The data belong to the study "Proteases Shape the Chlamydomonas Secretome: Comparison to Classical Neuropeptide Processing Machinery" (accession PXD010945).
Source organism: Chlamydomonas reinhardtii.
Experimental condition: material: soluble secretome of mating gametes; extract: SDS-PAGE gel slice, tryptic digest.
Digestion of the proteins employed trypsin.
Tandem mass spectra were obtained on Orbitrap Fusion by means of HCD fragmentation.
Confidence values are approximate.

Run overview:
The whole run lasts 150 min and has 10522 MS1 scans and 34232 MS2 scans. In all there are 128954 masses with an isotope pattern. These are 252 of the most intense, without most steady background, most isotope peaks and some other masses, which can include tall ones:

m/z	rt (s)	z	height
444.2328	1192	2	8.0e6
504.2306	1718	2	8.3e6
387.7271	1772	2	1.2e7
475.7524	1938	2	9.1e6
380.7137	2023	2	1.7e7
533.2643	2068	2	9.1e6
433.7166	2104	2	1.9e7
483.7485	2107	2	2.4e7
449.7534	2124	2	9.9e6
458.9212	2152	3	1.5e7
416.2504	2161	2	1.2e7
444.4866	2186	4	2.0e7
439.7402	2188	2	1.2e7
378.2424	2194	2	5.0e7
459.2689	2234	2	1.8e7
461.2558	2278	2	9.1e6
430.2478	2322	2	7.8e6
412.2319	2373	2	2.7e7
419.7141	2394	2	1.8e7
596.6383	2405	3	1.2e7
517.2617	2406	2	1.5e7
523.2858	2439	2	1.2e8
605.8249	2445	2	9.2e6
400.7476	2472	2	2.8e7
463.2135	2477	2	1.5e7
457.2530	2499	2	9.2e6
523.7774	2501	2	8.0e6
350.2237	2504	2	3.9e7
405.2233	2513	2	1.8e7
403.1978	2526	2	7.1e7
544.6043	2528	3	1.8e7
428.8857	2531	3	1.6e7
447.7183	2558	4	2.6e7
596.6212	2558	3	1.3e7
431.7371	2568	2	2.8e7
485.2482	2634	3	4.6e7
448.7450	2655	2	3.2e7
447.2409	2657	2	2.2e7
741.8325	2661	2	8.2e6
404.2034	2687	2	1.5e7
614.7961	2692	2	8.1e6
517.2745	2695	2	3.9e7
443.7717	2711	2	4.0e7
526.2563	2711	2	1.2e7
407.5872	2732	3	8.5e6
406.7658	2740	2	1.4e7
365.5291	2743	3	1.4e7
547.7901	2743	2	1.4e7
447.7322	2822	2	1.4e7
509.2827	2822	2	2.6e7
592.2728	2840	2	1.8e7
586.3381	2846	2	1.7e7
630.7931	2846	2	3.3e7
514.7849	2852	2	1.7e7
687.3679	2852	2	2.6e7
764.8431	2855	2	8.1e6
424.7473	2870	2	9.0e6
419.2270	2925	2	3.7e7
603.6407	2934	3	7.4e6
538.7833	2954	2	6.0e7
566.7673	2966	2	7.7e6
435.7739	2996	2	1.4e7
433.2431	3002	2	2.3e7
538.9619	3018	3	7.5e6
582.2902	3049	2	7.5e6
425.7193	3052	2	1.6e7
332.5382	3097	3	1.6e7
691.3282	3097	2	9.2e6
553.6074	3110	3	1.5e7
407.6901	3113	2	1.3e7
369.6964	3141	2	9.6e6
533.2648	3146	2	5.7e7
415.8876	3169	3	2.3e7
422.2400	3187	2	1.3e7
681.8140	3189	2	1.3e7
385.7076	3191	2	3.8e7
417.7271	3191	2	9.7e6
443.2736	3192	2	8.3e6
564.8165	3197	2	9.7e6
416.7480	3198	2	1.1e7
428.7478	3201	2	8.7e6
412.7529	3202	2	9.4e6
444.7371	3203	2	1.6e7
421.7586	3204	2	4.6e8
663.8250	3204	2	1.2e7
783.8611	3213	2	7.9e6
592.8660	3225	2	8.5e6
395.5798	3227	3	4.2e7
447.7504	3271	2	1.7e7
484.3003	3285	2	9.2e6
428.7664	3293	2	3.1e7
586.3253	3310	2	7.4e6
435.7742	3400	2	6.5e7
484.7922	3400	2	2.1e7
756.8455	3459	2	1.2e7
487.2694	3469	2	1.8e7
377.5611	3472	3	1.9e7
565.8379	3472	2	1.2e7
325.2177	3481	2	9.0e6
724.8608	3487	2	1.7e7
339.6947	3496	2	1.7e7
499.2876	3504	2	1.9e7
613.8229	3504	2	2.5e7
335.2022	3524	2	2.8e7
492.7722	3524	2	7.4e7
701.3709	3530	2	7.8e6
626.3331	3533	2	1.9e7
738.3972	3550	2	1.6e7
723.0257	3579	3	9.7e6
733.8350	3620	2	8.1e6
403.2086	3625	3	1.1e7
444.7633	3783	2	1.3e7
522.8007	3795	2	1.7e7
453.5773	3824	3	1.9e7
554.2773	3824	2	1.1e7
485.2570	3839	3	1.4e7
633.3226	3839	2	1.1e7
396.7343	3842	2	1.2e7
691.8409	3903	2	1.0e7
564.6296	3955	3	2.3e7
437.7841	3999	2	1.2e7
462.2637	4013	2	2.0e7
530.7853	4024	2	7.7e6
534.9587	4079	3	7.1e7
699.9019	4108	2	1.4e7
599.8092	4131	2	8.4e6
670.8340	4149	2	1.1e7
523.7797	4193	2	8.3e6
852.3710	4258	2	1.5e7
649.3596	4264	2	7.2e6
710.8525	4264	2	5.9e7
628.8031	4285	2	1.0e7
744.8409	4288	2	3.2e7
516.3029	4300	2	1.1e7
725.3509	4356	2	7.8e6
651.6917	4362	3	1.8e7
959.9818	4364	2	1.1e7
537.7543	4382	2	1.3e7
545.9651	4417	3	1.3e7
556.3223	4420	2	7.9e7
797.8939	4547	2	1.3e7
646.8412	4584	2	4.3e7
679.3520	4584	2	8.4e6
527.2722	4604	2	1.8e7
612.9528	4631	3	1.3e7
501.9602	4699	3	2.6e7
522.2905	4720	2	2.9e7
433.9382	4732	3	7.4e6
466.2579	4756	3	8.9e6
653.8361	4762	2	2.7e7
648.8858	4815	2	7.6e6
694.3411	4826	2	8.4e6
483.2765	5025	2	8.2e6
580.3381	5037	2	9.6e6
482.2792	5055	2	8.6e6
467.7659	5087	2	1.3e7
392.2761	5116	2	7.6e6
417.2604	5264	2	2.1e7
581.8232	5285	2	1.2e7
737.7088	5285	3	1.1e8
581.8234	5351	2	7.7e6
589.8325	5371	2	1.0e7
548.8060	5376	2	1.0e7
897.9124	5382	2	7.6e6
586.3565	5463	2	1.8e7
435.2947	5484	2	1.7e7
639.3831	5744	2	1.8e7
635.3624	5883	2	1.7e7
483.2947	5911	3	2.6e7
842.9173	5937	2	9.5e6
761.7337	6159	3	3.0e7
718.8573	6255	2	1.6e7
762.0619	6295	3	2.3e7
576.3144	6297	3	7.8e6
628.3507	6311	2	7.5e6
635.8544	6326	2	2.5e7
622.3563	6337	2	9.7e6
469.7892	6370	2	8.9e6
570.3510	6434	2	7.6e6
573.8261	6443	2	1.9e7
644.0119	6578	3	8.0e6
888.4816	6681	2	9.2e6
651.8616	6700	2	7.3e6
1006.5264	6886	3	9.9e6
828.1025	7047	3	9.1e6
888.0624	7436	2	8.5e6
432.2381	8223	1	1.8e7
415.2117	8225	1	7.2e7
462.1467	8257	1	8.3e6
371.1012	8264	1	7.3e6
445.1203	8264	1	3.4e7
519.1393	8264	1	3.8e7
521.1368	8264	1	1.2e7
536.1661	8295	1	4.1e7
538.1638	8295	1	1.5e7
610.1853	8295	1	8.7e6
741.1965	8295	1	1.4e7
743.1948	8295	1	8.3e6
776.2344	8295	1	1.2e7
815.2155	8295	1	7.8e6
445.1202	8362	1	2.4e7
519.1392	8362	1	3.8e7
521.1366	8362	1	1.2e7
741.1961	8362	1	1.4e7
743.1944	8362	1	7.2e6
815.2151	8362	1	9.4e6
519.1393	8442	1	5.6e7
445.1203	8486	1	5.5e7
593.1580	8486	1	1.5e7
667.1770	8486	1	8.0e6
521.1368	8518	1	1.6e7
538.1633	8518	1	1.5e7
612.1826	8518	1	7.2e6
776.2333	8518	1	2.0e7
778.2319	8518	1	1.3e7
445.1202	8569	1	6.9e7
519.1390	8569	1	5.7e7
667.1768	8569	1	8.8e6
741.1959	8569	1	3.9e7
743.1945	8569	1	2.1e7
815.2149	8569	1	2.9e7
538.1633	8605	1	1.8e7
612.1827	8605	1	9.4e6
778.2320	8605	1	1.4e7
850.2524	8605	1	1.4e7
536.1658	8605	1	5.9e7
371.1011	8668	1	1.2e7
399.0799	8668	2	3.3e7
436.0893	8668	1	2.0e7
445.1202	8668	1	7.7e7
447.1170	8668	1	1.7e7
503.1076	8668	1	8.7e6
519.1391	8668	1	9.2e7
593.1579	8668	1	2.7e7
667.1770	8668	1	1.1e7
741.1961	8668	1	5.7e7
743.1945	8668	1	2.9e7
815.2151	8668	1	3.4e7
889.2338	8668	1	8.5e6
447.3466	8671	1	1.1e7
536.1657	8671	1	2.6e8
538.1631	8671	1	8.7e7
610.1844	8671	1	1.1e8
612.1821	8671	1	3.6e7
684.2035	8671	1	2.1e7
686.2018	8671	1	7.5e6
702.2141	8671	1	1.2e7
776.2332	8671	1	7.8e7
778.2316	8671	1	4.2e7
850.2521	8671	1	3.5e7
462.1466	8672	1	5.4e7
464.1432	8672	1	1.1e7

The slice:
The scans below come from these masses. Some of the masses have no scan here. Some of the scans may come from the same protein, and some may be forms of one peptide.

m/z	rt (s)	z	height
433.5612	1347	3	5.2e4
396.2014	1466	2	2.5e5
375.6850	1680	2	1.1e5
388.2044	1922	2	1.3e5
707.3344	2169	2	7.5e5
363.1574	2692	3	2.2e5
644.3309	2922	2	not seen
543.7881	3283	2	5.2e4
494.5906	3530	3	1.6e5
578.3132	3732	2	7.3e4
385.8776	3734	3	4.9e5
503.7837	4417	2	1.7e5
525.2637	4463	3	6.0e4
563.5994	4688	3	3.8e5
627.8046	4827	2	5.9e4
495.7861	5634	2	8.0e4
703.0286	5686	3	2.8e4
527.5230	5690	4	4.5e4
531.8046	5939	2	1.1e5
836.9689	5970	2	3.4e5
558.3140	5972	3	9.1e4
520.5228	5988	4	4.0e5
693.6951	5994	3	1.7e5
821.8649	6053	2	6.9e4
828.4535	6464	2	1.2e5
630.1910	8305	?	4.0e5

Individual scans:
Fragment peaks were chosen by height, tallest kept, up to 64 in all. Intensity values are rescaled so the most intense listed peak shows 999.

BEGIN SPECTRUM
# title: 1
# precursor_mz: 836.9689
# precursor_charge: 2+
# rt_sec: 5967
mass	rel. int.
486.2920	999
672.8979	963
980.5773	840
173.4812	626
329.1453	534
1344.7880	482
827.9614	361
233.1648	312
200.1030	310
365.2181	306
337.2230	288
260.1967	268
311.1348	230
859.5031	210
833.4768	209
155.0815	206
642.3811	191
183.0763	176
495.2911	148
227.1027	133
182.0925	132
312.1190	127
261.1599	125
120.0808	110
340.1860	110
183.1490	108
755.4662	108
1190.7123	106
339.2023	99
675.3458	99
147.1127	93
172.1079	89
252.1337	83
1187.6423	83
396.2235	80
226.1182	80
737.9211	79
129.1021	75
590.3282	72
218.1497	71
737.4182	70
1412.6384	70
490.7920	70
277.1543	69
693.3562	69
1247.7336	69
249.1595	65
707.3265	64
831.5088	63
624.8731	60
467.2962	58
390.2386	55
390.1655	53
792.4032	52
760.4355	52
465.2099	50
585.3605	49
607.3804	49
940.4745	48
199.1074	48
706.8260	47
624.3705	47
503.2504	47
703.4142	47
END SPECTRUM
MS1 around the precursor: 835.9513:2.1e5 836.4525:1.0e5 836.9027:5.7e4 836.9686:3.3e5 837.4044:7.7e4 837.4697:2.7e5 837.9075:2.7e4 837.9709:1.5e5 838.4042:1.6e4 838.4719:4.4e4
Assignment: QAEPGPLPQLGVPELK
Probability correct: 99%
Other candidates: -
Peak identities: 147.1127 [y1], 260.1967 [y2], 486.2920 [y4], 585.3605 [y5], 642.3811 [y6], 755.4662 [y7], 980.5773 [y9], 490.7920 [y9^2], 1190.7123 [y11], 1247.7336 [y12], 624.3705 [y12^2], 1344.7880 [y13], 672.8979 [y13^2], 737.4182 [y14^2], 200.1030 [b2], 329.1453 [b3], 693.3562 [b7], 1187.6423 [b12], 129.1021 [y1-18], 182.0925 [b2-18], 183.0763 [b2-17], 311.1348 [b3-18], 312.1190 [b3-17], 465.2099 [b5-18], 675.3458 [b7-18], 172.1079 [a2], 827.9614 [precursor-18^2], 155.0815 [int. PG], 199.1074 [int. EP-28], 226.1182 [int. PQ], 227.1027 [int. EP], 252.1337 [int. PGP], 339.2023 [int. LPQ], 340.1860 [int. PEL], 365.2181 [int. PGPL], 396.2235 [int. PQLG], 495.2911 [int. PQLGV], 590.3282 [int. PGPLPQ], 624.8731 [y12^2 13C], 737.9211 [y14^2 13C]

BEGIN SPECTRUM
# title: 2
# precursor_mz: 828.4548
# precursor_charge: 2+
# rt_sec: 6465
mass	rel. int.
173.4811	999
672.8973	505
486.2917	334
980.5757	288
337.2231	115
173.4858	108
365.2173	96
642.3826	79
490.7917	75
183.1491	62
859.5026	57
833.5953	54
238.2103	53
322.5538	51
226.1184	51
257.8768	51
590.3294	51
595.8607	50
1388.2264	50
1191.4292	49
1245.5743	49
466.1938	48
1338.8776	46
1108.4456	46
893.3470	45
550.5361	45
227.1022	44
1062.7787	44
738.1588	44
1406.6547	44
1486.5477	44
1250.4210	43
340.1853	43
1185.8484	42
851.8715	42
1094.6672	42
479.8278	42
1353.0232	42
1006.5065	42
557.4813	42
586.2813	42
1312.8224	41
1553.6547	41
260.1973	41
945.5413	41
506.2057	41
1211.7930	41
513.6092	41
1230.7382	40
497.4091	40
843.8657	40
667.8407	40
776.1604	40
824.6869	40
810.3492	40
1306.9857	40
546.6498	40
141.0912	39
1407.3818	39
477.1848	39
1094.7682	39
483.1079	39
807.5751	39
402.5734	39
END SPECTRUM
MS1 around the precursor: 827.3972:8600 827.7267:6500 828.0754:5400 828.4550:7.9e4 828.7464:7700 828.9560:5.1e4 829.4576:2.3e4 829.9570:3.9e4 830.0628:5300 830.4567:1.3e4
Against scan 1, the neutral mass is about 17.03 Da lighter. The peaks in common include scan 1's y2, y4, y6, y9, y9^2 and y13^2.
Assignment: [Gln->pyro-Glu]-QAEPGPLPQLGVPELK
Probability correct: 90%
Other candidates: -
Peak identities: 260.1973 [y2], 486.2917 [y4], 642.3826 [y6], 980.5757 [y9], 490.7917 [y9^2], 595.8607 [y11^2], 672.8973 [y13^2], 466.1938 [b5], 340.1853 [int. PEL], 365.2173 [int. PGPL], 590.3294 [int. PGPLPQ]

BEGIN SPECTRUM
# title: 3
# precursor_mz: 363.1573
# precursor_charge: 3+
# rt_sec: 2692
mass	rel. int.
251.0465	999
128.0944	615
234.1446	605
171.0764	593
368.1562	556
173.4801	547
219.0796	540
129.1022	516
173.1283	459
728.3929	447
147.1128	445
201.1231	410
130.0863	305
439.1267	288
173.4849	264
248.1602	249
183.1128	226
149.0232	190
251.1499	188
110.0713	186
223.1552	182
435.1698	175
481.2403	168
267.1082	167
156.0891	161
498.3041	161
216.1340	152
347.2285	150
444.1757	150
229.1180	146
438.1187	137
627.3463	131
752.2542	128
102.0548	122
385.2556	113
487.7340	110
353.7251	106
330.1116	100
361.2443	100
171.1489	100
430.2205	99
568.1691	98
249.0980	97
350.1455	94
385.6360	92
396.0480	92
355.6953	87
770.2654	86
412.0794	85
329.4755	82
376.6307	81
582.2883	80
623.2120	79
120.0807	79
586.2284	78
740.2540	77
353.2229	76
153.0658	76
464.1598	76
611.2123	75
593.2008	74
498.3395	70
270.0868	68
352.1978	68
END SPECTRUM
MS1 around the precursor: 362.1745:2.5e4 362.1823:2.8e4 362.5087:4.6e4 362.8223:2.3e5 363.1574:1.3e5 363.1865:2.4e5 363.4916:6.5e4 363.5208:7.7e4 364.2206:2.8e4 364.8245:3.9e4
Assignment: no confident match

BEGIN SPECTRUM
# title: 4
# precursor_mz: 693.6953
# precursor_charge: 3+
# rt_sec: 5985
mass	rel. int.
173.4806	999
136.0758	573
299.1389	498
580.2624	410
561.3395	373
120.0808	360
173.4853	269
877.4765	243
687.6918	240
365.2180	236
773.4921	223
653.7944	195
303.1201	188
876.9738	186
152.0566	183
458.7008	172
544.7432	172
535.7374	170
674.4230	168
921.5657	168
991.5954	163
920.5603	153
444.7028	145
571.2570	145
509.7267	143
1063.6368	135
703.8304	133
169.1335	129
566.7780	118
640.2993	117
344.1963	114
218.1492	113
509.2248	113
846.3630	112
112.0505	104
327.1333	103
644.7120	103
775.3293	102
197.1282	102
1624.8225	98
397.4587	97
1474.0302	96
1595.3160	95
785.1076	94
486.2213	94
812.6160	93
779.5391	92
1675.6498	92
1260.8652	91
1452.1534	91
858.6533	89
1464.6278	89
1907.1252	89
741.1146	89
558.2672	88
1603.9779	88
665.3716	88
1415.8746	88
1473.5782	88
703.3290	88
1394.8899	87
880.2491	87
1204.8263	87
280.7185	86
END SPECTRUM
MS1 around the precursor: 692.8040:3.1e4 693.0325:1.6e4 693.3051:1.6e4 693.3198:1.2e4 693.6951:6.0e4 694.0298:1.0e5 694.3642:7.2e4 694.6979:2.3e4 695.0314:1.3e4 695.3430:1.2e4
Assignment: YYSHEVHTAAFVLPVFAK
Probability correct: 99%
Other candidates: -
Peak identities: 218.1492 [y2], 365.2180 [y3], 561.3395 [y5], 674.4230 [y6], 773.4921 [y7], 920.5603 [y8], 991.5954 [y9], 876.9738 [y16^2], 327.1333 [b2], 458.7008 [b7^2], 509.2248 [b8^2], 544.7432 [b9^2], 580.2624 [b10^2], 653.7944 [b11^2], 703.3290 [b12^2], 535.7374 [b9-18^2], 571.2570 [b10-18^2], 299.1389 [a2], 687.6918 [precursor-18^3], 169.1335 [int. PV-28], 197.1282 [int. PV], 344.1963 [int. PVF], 120.0808 [immonium F], 136.0758 [immonium Y], 509.7267 [b8^2 13C], 703.8304 [b12^2 13C], 877.4765 [y16^2 13C], 921.5657 [y8 13C]

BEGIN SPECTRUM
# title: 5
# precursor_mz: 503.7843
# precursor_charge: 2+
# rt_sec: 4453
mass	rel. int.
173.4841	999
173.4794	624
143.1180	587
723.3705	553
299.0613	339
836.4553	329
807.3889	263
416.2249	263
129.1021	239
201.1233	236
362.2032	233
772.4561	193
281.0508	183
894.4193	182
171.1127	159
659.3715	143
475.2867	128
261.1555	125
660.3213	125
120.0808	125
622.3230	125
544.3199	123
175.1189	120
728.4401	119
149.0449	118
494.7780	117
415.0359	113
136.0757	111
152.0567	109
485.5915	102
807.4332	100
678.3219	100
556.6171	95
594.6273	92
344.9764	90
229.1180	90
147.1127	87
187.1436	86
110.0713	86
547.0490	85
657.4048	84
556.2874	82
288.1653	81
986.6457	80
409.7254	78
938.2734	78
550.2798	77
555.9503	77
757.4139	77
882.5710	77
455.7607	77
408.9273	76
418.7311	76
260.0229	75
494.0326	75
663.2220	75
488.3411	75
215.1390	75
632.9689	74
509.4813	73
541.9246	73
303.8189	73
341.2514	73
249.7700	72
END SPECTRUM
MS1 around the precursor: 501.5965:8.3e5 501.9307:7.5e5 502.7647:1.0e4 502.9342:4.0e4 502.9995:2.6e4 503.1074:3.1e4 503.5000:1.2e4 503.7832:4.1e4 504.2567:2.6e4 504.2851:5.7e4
Assignment: GLLTM[Oxidation]LTNK
Probability correct: 99%
Other candidates: -
Peak identities: 147.1127 [y1], 261.1555 [y2], 362.2032 [y3], 475.2867 [y4], 622.3230 [y5], 723.3705 [y6], 836.4553 [y7], 418.7311 [y7^2], 171.1127 [b2], 129.1021 [y1-18], 659.3715 [y6-64], 772.4561 [y7-64], 409.7254 [y7-18^2], 143.1180 [a2], 494.7780 [precursor-18^2]

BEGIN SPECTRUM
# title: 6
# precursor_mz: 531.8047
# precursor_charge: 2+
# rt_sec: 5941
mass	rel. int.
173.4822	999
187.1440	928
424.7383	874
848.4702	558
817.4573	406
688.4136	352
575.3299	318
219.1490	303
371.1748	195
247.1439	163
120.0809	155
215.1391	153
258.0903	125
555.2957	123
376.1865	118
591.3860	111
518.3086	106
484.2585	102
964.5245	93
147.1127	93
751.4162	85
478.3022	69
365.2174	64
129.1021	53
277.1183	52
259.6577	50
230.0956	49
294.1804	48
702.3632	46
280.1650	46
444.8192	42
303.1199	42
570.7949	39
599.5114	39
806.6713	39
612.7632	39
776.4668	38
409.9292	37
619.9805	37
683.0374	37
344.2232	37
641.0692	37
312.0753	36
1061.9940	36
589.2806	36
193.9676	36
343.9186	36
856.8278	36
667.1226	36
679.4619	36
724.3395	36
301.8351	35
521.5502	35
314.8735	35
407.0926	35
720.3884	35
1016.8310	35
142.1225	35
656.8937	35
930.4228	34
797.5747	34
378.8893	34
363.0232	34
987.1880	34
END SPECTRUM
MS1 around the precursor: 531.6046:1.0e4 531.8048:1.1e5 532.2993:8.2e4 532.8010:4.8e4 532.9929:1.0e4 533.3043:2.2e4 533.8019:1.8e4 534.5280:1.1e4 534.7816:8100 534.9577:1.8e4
Assignment: TLPC[Carbamidomethyl]LIAFK
Probability correct: 99%
Other candidates: -
Peak identities: 147.1127 [y1], 294.1804 [y2], 365.2174 [y3], 478.3022 [y4], 591.3860 [y5], 751.4162 [y6], 848.4702 [y7], 424.7383 [y7^2], 215.1391 [b2], 129.1021 [y1-18], 187.1440 [a2], 371.1748 [int. LPC[Carbamidomethyl]], 484.2585 [int. LPC[Carbamidomethyl]L], 555.2957 [int. PC[Carbamidomethyl]LIA], 702.3632 [int. PC[Carbamidomethyl]LIAF], 120.0809 [immonium F]
Another precursor seems to contribute: VFEIGPVFR/2 at m/z 532.30, with 247.1439 [b2], 376.1865 [b3], 518.3086 [y4], 575.3299 [y5], 688.4136 [y6], 817.4573 [y7], 964.5245 [y8]

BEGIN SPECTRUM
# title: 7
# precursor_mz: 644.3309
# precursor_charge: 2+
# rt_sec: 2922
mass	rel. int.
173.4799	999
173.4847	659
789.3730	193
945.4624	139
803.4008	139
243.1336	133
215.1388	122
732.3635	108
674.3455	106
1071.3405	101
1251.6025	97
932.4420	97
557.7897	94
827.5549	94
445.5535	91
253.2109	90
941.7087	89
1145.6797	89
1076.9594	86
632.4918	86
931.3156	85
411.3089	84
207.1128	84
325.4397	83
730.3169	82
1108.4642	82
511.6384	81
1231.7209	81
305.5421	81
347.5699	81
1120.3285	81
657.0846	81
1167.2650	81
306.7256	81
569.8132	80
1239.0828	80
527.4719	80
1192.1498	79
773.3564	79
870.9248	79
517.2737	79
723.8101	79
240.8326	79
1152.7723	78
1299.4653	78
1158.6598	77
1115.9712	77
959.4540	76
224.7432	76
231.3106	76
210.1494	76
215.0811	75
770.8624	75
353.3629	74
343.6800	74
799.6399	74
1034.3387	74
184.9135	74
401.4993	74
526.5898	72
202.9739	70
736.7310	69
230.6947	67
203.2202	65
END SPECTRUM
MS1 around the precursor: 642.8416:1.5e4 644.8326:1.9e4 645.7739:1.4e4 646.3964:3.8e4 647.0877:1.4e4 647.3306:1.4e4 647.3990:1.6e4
Assignment: ELLEASQEAAAR
Probability correct: 90%
Other candidates: -
Peak identities: 517.2737 [y5], 732.3635 [y7], 803.4008 [y8], 932.4420 [y9], 243.1336 [b2], 215.1388 [a2]

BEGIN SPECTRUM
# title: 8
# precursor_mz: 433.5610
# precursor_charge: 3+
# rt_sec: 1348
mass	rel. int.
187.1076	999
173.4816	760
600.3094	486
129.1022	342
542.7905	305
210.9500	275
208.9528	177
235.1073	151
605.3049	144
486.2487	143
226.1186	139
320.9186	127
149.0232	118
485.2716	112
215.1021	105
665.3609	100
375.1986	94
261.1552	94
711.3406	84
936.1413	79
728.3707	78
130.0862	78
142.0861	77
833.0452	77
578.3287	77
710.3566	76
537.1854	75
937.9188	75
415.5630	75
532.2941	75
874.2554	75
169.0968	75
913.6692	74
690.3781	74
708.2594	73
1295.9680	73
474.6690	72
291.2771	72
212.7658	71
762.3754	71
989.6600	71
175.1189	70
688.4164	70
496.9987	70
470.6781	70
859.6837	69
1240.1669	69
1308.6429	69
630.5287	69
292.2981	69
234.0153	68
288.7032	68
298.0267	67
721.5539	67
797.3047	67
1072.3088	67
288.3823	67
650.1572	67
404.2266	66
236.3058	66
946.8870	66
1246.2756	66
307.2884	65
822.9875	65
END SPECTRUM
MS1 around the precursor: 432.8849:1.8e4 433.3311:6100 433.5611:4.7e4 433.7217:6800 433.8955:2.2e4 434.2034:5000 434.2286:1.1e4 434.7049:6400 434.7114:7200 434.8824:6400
Assignment: DVLDKQPQNNK
Probability correct: 99%
Other candidates: -
Peak identities: 261.1552 [y2], 375.1986 [y3], 600.3094 [y5], 728.3707 [y6], 486.2487 [y8^2], 542.7905 [y9^2], 215.1021 [b2], 129.1022 [y1-18], 130.0862 [y1-17], 711.3406 [y6-17], 187.1076 [a2], 485.2716 [int. LDKQ]

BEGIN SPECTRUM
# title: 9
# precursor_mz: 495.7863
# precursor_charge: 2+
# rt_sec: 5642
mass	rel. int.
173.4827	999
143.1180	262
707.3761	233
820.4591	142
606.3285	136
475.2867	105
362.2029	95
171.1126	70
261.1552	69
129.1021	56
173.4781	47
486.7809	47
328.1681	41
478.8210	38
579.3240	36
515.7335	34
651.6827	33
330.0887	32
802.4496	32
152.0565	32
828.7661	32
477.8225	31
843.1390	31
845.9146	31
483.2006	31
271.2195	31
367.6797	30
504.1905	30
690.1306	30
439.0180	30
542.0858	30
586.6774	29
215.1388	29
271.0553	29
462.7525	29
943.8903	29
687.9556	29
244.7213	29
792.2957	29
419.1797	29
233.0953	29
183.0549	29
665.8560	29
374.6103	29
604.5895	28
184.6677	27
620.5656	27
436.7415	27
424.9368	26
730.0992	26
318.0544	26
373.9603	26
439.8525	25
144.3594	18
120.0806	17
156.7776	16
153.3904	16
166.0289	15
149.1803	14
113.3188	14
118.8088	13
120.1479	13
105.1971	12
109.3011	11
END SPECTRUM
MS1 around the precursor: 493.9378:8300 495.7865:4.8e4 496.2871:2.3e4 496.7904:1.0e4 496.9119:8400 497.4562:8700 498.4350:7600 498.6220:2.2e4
Against scan 5, this peptide measures about 16.00 Da lighter. Shared peaks include that scan's b2, y2, y3 and y4. Moved by the same mass: that scan's y5 to 606.3285, y6 to 707.3761, y7 to 820.4591.
Assignment: GLLTMLTNK
Probability correct: 99%
Other candidates: -
Peak identities: 261.1552 [y2], 362.2029 [y3], 475.2867 [y4], 606.3285 [y5], 707.3761 [y6], 820.4591 [y7], 171.1126 [b2], 129.1021 [y1-18], 802.4496 [y7-18], 143.1180 [a2], 486.7809 [precursor-18^2]

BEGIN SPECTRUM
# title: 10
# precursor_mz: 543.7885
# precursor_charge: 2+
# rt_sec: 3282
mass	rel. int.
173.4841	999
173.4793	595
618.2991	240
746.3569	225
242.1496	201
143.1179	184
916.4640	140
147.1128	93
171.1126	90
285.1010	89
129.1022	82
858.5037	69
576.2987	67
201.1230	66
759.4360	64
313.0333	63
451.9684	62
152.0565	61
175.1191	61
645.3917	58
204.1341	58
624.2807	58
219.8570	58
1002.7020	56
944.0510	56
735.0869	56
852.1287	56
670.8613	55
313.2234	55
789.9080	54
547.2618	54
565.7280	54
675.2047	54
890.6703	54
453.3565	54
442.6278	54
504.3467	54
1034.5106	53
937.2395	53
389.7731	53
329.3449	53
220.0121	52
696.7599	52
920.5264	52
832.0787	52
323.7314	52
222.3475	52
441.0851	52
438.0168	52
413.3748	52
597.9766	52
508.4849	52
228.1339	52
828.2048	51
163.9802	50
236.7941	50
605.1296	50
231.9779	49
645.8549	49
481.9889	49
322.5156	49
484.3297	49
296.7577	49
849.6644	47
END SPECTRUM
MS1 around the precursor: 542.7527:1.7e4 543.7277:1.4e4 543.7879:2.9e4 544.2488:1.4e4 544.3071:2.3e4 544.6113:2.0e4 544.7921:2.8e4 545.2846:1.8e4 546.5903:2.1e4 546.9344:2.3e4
Assignment: AVAVQAEGWR
Probability correct: 99%
Other candidates: -
Peak identities: 175.1191 [y1], 547.2618 [y4], 618.2991 [y5], 746.3569 [y6], 916.4640 [y8], 171.1126 [b2], 242.1496 [b3], 143.1179 [a2]

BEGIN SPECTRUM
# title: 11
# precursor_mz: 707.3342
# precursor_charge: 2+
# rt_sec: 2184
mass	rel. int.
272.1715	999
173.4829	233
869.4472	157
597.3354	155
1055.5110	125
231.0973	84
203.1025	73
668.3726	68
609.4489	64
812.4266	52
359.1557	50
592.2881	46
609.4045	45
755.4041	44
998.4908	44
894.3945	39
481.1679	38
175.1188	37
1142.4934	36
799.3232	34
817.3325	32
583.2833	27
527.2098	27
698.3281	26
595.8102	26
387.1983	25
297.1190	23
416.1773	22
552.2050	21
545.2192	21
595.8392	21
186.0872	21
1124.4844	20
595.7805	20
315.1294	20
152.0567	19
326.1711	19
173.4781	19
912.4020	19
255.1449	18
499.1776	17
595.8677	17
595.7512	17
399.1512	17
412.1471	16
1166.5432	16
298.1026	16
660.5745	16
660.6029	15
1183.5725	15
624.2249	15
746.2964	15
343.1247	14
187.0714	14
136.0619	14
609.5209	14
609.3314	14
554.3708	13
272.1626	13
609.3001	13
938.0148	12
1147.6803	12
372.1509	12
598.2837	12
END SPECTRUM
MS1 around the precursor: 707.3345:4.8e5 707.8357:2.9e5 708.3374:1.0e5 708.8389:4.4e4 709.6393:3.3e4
Assignment: TEQGEGGSAPLDPR
Probability correct: 99%
Other candidates: -
Peak identities: 175.1188 [y1], 272.1715 [y2], 387.1983 [y3], 597.3354 [y5], 668.3726 [y6], 755.4041 [y7], 812.4266 [y8], 869.4472 [y9], 998.4908 [y10], 1055.5110 [y11], 1183.5725 [y12], 592.2881 [y12^2], 231.0973 [b2], 359.1557 [b3], 416.1773 [b4], 545.2192 [b5], 746.2964 [b8], 817.3325 [b9], 1142.4934 [b12], 255.1449 [y2-17], 1166.5432 [y12-17], 583.2833 [y12-18^2], 399.1512 [b4-17], 527.2098 [b5-18], 799.3232 [b9-18], 1124.4844 [b12-18], 203.1025 [a2], 698.3281 [precursor-18^2], 186.0872 [int. QG], 187.0714 [int. GE], 297.1190 [int. EQG-18], 315.1294 [int. EQG], 326.1711 [int. PLD], 372.1509 [int. QGEG]

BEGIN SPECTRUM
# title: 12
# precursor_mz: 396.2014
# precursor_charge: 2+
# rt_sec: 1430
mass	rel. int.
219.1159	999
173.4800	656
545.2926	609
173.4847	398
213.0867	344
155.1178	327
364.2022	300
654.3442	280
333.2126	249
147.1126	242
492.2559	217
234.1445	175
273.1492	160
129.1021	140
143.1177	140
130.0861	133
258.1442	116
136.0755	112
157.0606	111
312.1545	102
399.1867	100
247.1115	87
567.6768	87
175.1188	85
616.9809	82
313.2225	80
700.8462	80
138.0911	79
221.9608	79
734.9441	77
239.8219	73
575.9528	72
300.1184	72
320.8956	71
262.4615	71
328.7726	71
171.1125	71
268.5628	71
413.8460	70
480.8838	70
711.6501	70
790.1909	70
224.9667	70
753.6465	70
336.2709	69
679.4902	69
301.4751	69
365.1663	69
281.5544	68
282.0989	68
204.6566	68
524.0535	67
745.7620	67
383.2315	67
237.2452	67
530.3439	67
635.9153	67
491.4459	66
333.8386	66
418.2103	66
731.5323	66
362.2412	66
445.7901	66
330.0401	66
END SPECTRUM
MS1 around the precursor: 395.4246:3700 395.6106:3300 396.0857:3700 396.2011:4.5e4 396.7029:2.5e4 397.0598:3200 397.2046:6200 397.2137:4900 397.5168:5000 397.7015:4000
Assignment: M[Oxidation]VPDVSK
Probability correct: 95%
Other candidates: -
Peak identities: 147.1126 [y1], 234.1445 [y2], 333.2126 [y3], 545.2926 [y5], 273.1492 [y5^2], 247.1115 [b2], 129.1021 [y1-18], 130.0861 [y1-17], 219.1159 [a2], 364.2022 [precursor-64^2], 312.1545 [int. VPD], 399.1867 [int. PDVS]

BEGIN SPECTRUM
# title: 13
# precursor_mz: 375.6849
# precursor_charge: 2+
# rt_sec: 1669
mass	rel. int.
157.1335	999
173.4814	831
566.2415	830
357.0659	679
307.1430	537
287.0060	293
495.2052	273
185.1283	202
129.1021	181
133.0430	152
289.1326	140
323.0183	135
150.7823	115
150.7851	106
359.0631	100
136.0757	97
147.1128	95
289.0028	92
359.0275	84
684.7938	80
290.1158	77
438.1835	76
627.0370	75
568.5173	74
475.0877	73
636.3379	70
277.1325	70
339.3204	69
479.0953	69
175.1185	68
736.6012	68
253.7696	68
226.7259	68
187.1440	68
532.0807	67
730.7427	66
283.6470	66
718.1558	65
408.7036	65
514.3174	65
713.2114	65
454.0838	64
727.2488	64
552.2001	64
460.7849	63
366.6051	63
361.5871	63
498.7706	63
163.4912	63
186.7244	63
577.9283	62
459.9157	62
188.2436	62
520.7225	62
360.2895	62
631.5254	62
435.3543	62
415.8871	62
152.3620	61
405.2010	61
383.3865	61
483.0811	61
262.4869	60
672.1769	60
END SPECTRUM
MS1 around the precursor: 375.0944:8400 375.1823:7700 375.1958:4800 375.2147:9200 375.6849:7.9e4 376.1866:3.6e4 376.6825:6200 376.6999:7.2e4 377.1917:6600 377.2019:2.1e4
Assignment: ALAGMC[Carbamidomethyl]K
Probability correct: 99%
Other candidates: -
Peak identities: 147.1128 [y1], 307.1430 [y2], 438.1835 [y3], 495.2052 [y4], 566.2415 [y5], 185.1283 [b2], 129.1021 [y1-18], 289.1326 [y2-18], 290.1158 [y2-17], 157.1335 [a2], 133.0430 [immonium C(cam)]

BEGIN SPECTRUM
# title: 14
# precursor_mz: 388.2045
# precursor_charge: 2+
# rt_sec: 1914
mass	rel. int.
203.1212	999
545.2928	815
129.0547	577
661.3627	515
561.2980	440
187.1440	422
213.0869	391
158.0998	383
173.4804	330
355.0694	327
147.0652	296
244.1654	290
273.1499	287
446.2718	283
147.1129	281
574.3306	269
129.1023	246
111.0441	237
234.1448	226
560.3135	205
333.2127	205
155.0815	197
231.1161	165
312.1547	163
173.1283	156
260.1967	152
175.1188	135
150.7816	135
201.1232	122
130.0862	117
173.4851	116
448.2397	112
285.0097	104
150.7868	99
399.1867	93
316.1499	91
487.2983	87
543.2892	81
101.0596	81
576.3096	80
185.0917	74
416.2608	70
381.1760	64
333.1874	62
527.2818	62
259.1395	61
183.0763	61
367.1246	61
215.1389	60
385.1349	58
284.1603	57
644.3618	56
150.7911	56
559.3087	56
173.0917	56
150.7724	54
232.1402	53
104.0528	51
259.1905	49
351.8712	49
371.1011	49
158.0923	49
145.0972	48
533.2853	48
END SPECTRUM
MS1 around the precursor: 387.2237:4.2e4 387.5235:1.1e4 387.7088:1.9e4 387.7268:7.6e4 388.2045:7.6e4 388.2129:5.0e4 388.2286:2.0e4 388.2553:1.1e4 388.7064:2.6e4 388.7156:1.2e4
Against scan 12, the neutral mass is about 15.99 Da lighter. The peaks in common include that scan's y1, y2, y3, y5 and y5^2. Moved by the same mass: that scan's b2 to 231.1161.
Assignment: MVPDVSK
Probability correct: 99%
Other candidates: -
Peak identities: 147.1129 [y1], 234.1448 [y2], 333.2127 [y3], 448.2397 [y4], 545.2928 [y5], 273.1499 [y5^2], 644.3618 [y6], 231.1161 [b2], 129.1023 [y1-18], 130.0862 [y1-17], 527.2818 [y5-18], 203.1212 [a2], 312.1547 [int. VPD], 399.1867 [int. PDVS], 104.0528 [immonium M]

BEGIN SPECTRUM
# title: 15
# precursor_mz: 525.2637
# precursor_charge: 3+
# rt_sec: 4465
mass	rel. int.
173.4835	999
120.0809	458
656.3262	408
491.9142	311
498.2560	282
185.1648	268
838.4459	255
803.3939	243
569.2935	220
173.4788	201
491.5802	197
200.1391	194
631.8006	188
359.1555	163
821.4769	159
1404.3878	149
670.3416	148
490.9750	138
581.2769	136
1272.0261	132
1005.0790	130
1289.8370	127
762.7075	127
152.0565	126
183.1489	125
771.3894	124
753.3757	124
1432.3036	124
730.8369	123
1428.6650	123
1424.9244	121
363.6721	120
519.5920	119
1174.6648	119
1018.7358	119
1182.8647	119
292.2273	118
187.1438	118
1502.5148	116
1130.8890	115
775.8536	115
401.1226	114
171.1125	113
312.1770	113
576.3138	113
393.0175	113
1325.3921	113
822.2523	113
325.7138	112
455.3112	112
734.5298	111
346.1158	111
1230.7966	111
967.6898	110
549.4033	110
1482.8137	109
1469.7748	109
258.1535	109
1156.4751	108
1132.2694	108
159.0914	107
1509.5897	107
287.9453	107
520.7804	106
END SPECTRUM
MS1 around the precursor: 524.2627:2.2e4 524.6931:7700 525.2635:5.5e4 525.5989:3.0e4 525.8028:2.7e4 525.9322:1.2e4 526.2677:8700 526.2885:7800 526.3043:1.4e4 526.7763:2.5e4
Assignment: TPITQETFSAWHR
Probability correct: 99%
Other candidates: -
Peak identities: 312.1770 [y2], 498.2560 [y3], 569.2935 [y4], 656.3262 [y5], 803.3939 [y6], 581.2769 [y9^2], 631.8006 [y10^2], 491.5802 [y12^3], 670.3416 [b6], 771.3894 [b7], 753.3757 [b7-18], 171.1125 [a2], 519.5920 [precursor-17^3], 359.1555 [int. TQE], 120.0809 [immonium F], 159.0914 [immonium W], 491.9142 [y12^3 13C]

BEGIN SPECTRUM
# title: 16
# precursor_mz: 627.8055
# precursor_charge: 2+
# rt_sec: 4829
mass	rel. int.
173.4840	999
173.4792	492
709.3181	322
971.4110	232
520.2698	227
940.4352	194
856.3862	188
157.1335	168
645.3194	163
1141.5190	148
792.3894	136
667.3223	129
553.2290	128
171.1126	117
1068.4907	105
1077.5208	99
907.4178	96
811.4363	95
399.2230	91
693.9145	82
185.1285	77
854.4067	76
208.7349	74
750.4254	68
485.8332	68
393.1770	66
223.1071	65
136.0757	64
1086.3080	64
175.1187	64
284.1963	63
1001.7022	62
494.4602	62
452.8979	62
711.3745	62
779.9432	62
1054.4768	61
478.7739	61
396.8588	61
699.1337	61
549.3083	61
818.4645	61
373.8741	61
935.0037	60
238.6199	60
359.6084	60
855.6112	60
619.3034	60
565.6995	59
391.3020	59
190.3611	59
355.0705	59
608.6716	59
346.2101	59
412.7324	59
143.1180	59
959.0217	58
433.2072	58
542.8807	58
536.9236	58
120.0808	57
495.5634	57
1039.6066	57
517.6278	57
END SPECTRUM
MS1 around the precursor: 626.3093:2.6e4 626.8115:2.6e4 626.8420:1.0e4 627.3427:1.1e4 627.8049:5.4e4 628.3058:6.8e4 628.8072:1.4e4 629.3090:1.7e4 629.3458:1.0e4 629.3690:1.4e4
Assignment: IGLDFGVSM[Oxidation]GDK
Probability correct: 99%
Other candidates: -
Peak identities: 553.2290 [y5], 709.3181 [y7], 856.3862 [y8], 971.4110 [y9], 1141.5190 [y11], 171.1126 [b2], 284.1963 [b3], 399.2230 [b4], 645.3194 [y7-64], 792.3894 [y8-64], 907.4178 [y9-64], 1077.5208 [y11-64], 143.1180 [a2], 433.2072 [int. GLDF], 120.0808 [immonium F]

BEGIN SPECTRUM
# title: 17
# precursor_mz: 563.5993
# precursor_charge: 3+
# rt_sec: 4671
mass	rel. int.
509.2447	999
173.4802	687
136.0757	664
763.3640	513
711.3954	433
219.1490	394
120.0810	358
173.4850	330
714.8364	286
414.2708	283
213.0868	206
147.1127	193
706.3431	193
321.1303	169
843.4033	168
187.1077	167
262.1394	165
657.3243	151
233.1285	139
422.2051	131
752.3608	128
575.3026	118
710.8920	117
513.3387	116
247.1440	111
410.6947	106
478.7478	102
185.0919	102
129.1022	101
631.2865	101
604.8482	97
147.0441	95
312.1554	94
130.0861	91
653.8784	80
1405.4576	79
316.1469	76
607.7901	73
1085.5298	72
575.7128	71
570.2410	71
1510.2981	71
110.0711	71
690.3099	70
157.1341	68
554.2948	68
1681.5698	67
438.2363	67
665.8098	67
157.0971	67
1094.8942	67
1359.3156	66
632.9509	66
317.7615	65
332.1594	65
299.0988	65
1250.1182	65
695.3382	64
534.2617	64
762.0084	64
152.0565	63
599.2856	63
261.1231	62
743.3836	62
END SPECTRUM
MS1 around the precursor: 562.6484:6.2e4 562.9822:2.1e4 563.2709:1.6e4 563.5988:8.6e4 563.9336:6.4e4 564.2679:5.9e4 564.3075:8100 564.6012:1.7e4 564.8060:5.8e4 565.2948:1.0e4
Assignment: YPDVEEIHMAEIDK
Probability correct: 99%
Other candidates: -
Peak identities: 147.1127 [y1], 262.1394 [y2], 575.3026 [y5], 706.3431 [y6], 843.4033 [y7], 422.2051 [y7^2], 478.7478 [y8^2], 1085.5298 [y9], 607.7901 [y10^2], 657.3243 [y11^2], 714.8364 [y12^2], 763.3640 [y13^2], 509.2447 [y13^3], 261.1231 [b2], 129.1022 [y1-18], 130.0861 [y1-17], 534.2617 [y9-18^2], 233.1285 [a2], 312.1554 [int. PDV], 570.2410 [int. PDVEE], 110.0711 [immonium H], 136.0757 [immonium Y]

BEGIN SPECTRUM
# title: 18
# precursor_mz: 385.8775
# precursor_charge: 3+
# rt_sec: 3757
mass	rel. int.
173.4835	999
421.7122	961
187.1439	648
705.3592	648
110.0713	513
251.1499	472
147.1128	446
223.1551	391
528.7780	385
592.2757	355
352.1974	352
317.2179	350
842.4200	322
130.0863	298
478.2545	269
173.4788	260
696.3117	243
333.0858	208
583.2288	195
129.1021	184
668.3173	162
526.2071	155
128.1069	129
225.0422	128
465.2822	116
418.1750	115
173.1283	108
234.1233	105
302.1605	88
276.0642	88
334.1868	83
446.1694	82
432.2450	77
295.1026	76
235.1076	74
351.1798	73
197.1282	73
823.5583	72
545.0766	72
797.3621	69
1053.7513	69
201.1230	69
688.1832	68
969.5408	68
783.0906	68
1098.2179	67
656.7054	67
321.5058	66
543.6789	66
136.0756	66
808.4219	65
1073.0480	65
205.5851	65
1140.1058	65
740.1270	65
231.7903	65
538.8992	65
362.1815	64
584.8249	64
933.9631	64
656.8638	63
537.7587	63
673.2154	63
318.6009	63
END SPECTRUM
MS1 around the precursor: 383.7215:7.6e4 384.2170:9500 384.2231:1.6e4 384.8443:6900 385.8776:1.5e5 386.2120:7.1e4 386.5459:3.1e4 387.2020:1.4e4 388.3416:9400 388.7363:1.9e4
Assignment: VTLHIC[Carbamidomethyl]DGIK
Probability correct: 99%
Other candidates: -
Peak identities: 147.1128 [y1], 317.2179 [y3], 432.2450 [y4], 592.2757 [y5], 705.3592 [y6], 842.4200 [y7], 421.7122 [y7^2], 478.2545 [y8^2], 528.7780 [y9^2], 201.1230 [b2], 129.1021 [y1-18], 130.0863 [y1-17], 173.1283 [a2], 333.0858 [int. C[Carbamidomethyl]DG], 334.1868 [int. TLH-18], 352.1974 [int. TLH], 446.1694 [int. IC[Carbamidomethyl]DG], 465.2822 [int. TLHI], 526.2071 [int. HIC[Carbamidomethyl]D], 110.0713 [immonium H]

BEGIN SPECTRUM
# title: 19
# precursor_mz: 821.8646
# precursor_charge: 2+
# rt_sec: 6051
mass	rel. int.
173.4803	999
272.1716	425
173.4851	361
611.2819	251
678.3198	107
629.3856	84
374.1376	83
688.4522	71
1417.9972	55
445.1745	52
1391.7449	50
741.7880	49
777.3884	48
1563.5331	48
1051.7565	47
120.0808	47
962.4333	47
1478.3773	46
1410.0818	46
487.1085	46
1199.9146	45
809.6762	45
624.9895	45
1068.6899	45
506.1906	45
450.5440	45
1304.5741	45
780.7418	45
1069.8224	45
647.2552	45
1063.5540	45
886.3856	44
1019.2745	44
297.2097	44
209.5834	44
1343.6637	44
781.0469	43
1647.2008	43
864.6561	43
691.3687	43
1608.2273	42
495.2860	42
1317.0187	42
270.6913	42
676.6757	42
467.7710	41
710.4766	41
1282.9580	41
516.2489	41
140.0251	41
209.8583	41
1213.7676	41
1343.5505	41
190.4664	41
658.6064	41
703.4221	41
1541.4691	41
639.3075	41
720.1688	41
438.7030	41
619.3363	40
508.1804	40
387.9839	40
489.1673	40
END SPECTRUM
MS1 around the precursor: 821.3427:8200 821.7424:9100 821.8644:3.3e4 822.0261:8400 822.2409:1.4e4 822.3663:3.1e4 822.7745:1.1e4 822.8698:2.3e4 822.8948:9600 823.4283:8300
Assignment: [Gln->pyro-Glu]-QYFPEM[Oxidation]AVGFSDPR
Probability correct: 90%
Other candidates: -
Peak identities: 272.1716 [y2], 678.3198 [y6], 777.3884 [y7], 611.2819 [y11^2], 120.0808 [immonium F]

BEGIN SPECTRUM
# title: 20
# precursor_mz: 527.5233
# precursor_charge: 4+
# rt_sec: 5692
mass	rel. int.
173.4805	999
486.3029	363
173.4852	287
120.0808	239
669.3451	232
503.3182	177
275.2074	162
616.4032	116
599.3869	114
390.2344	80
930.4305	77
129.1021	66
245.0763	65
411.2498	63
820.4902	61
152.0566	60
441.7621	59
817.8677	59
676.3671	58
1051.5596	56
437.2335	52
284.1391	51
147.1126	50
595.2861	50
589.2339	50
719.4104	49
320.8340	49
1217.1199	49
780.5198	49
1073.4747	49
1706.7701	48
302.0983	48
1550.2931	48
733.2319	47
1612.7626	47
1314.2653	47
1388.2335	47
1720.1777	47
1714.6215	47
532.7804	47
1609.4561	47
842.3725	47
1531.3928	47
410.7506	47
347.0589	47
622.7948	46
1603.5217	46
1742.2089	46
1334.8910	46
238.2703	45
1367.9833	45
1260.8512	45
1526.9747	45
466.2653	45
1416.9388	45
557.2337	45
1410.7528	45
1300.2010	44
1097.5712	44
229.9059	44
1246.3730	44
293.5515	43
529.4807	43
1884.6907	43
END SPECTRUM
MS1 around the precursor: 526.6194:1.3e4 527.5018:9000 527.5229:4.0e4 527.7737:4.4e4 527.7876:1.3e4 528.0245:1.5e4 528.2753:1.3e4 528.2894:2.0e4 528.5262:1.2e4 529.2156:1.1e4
Assignment: TGGTLHESFLDEGFILDKK
Probability correct: 99%
Other candidates: -
Peak identities: 147.1126 [y1], 275.2074 [y2], 390.2344 [y3], 503.3182 [y4], 616.4032 [y5], 820.4902 [y7], 410.7506 [y7^2], 532.7804 [y9^2], 669.3451 [y18^3], 930.4305 [b9], 129.1021 [y1-18], 466.2653 [y8-18^2], 302.0983 [int. DEG], 120.0808 [immonium F]

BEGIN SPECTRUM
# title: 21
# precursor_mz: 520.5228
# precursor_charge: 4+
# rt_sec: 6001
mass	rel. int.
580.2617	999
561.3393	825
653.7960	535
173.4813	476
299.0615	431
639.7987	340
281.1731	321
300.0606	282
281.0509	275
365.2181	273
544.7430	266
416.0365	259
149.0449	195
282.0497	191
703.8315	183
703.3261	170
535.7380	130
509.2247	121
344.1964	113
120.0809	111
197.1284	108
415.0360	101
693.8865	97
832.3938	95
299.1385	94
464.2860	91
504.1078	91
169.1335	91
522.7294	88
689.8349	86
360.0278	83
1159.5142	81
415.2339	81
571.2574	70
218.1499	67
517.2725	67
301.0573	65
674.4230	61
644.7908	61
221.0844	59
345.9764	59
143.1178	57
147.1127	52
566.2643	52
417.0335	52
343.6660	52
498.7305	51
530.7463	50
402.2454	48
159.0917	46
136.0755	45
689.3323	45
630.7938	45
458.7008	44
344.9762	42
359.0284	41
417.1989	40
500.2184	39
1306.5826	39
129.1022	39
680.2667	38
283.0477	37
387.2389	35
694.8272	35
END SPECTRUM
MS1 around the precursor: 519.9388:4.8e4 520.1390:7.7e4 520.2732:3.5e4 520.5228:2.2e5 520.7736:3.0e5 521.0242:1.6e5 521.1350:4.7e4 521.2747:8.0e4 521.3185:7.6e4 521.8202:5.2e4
Same neutral mass as scan 4, in a different charge state and at about the same time. The peaks in common include scan 4's b9^2, b10^2, b11^2, b12^2, y2, y3, y5 and y6.
Assignment: YYSHEVHTAAFVLPVFAK
Probability correct: 99%
Other candidates: -
Peak identities: 147.1127 [y1], 218.1499 [y2], 365.2181 [y3], 464.2860 [y4], 561.3393 [y5], 281.1731 [y5^2], 674.4230 [y6], 680.2667 [b5], 458.7008 [b7^2], 509.2247 [b8^2], 544.7430 [b9^2], 1159.5142 [b10], 580.2617 [b10^2], 1306.5826 [b11], 653.7960 [b11^2], 703.3261 [b12^2], 129.1022 [y1-18], 500.2184 [b8-18^2], 535.7380 [b9-18^2], 571.2574 [b10-18^2], 644.7908 [b11-18^2], 299.1385 [a2], 169.1335 [int. PV-28], 197.1284 [int. PV], 344.1964 [int. PVF], 415.2339 [int. PVFA], 120.0809 [immonium F], 136.0755 [immonium Y], 703.8315 [b12^2 13C]

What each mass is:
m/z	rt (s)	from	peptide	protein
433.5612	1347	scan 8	DVLDKQPQNNK	Uncharacterized protein (A8JIF2)
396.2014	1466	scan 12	M[Oxidation]VPDVSK	spermidine synthase (A8JGX0)
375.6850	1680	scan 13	ALAGMC[Carbamidomethyl]K	spermidine synthase (A8JGX0)
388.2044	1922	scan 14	MVPDVSK	spermidine synthase (A8JGX0)
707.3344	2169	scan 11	TEQGEGGSAPLDPR	spermidine synthase (A8JGX0)
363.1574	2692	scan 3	unassigned	-
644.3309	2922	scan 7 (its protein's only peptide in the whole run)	ELLEASQEAAAR	Uncharacterized protein (A0A2K3CXT7) (rests on one peptide)
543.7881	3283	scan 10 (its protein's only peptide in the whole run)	AVAVQAEGWR	HIRAN domain-containing protein (A0A2K3DXX7) (rests on one peptide)
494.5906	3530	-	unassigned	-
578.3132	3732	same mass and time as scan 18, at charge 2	VTLHIC[Carbamidomethyl]DGIK	spermidine synthase (A8JGX0)
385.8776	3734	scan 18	VTLHIC[Carbamidomethyl]DGIK	spermidine synthase (A8JGX0)
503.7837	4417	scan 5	GLLTM[Oxidation]LTNK	Ysc84 actin-binding domain-containing protein (A0A2K3DW14)
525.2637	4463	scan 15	TPITQETFSAWHR	C3H1-type domain-containing protein (A0A2K3E5M6)
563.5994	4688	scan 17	YPDVEEIHMAEIDK	spermidine synthase (A8JGX0)
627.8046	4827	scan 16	IGLDFGVSM[Oxidation]GDK	Ysc84 actin-binding domain-containing protein (A0A2K3DW14)
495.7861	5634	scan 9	GLLTMLTNK	Ysc84 actin-binding domain-containing protein (A0A2K3DW14)
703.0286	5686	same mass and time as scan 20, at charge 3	TGGTLHESFLDEGFILDKK	CCT-beta (A0A2K3DG23)
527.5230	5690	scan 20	TGGTLHESFLDEGFILDKK	CCT-beta (A0A2K3DG23)
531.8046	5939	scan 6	TLPC[Carbamidomethyl]LIAFK	Uncharacterized protein (A8JIF2)
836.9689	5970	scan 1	QAEPGPLPQLGVPELK	spermidine synthase (A8JGX0)
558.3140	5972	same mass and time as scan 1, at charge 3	QAEPGPLPQLGVPELK	spermidine synthase (A8JGX0)
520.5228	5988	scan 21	YYSHEVHTAAFVLPVFAK	spermidine synthase (A8JGX0)
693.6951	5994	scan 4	YYSHEVHTAAFVLPVFAK	spermidine synthase (A8JGX0)
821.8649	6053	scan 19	[Gln->pyro-Glu]-QYFPEM[Oxidation]AVGFSDPR	spermidine synthase (A8JGX0)
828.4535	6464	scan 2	[Gln->pyro-Glu]-QAEPGPLPQLGVPELK	spermidine synthase (A8JGX0)
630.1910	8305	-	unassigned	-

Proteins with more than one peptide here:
- Scans 1, 2, 4, 11, 12, 13, 14, 17, 18, 19 and 21: 8 peptides of spermidine synthase (CHLRE_12g558450v5, A8JGX0). These scans cover residues 113-157, 219-225, 258-271 and 275-308 of its 318 residues.
- Scans 5, 9 and 16: 2 peptides of Ysc84 actin-binding domain-containing protein (CHLRE_03g156250v5, A0A2K3DW14). These scans cover residues 39-47 and 118-129 of its 213 residues.
- Scans 6 and 8: 2 peptides of Uncharacterized protein (CHLRE_17g717750v5, A8JIF2). These scans cover residues 36-46 and 160-168 of its 240 residues.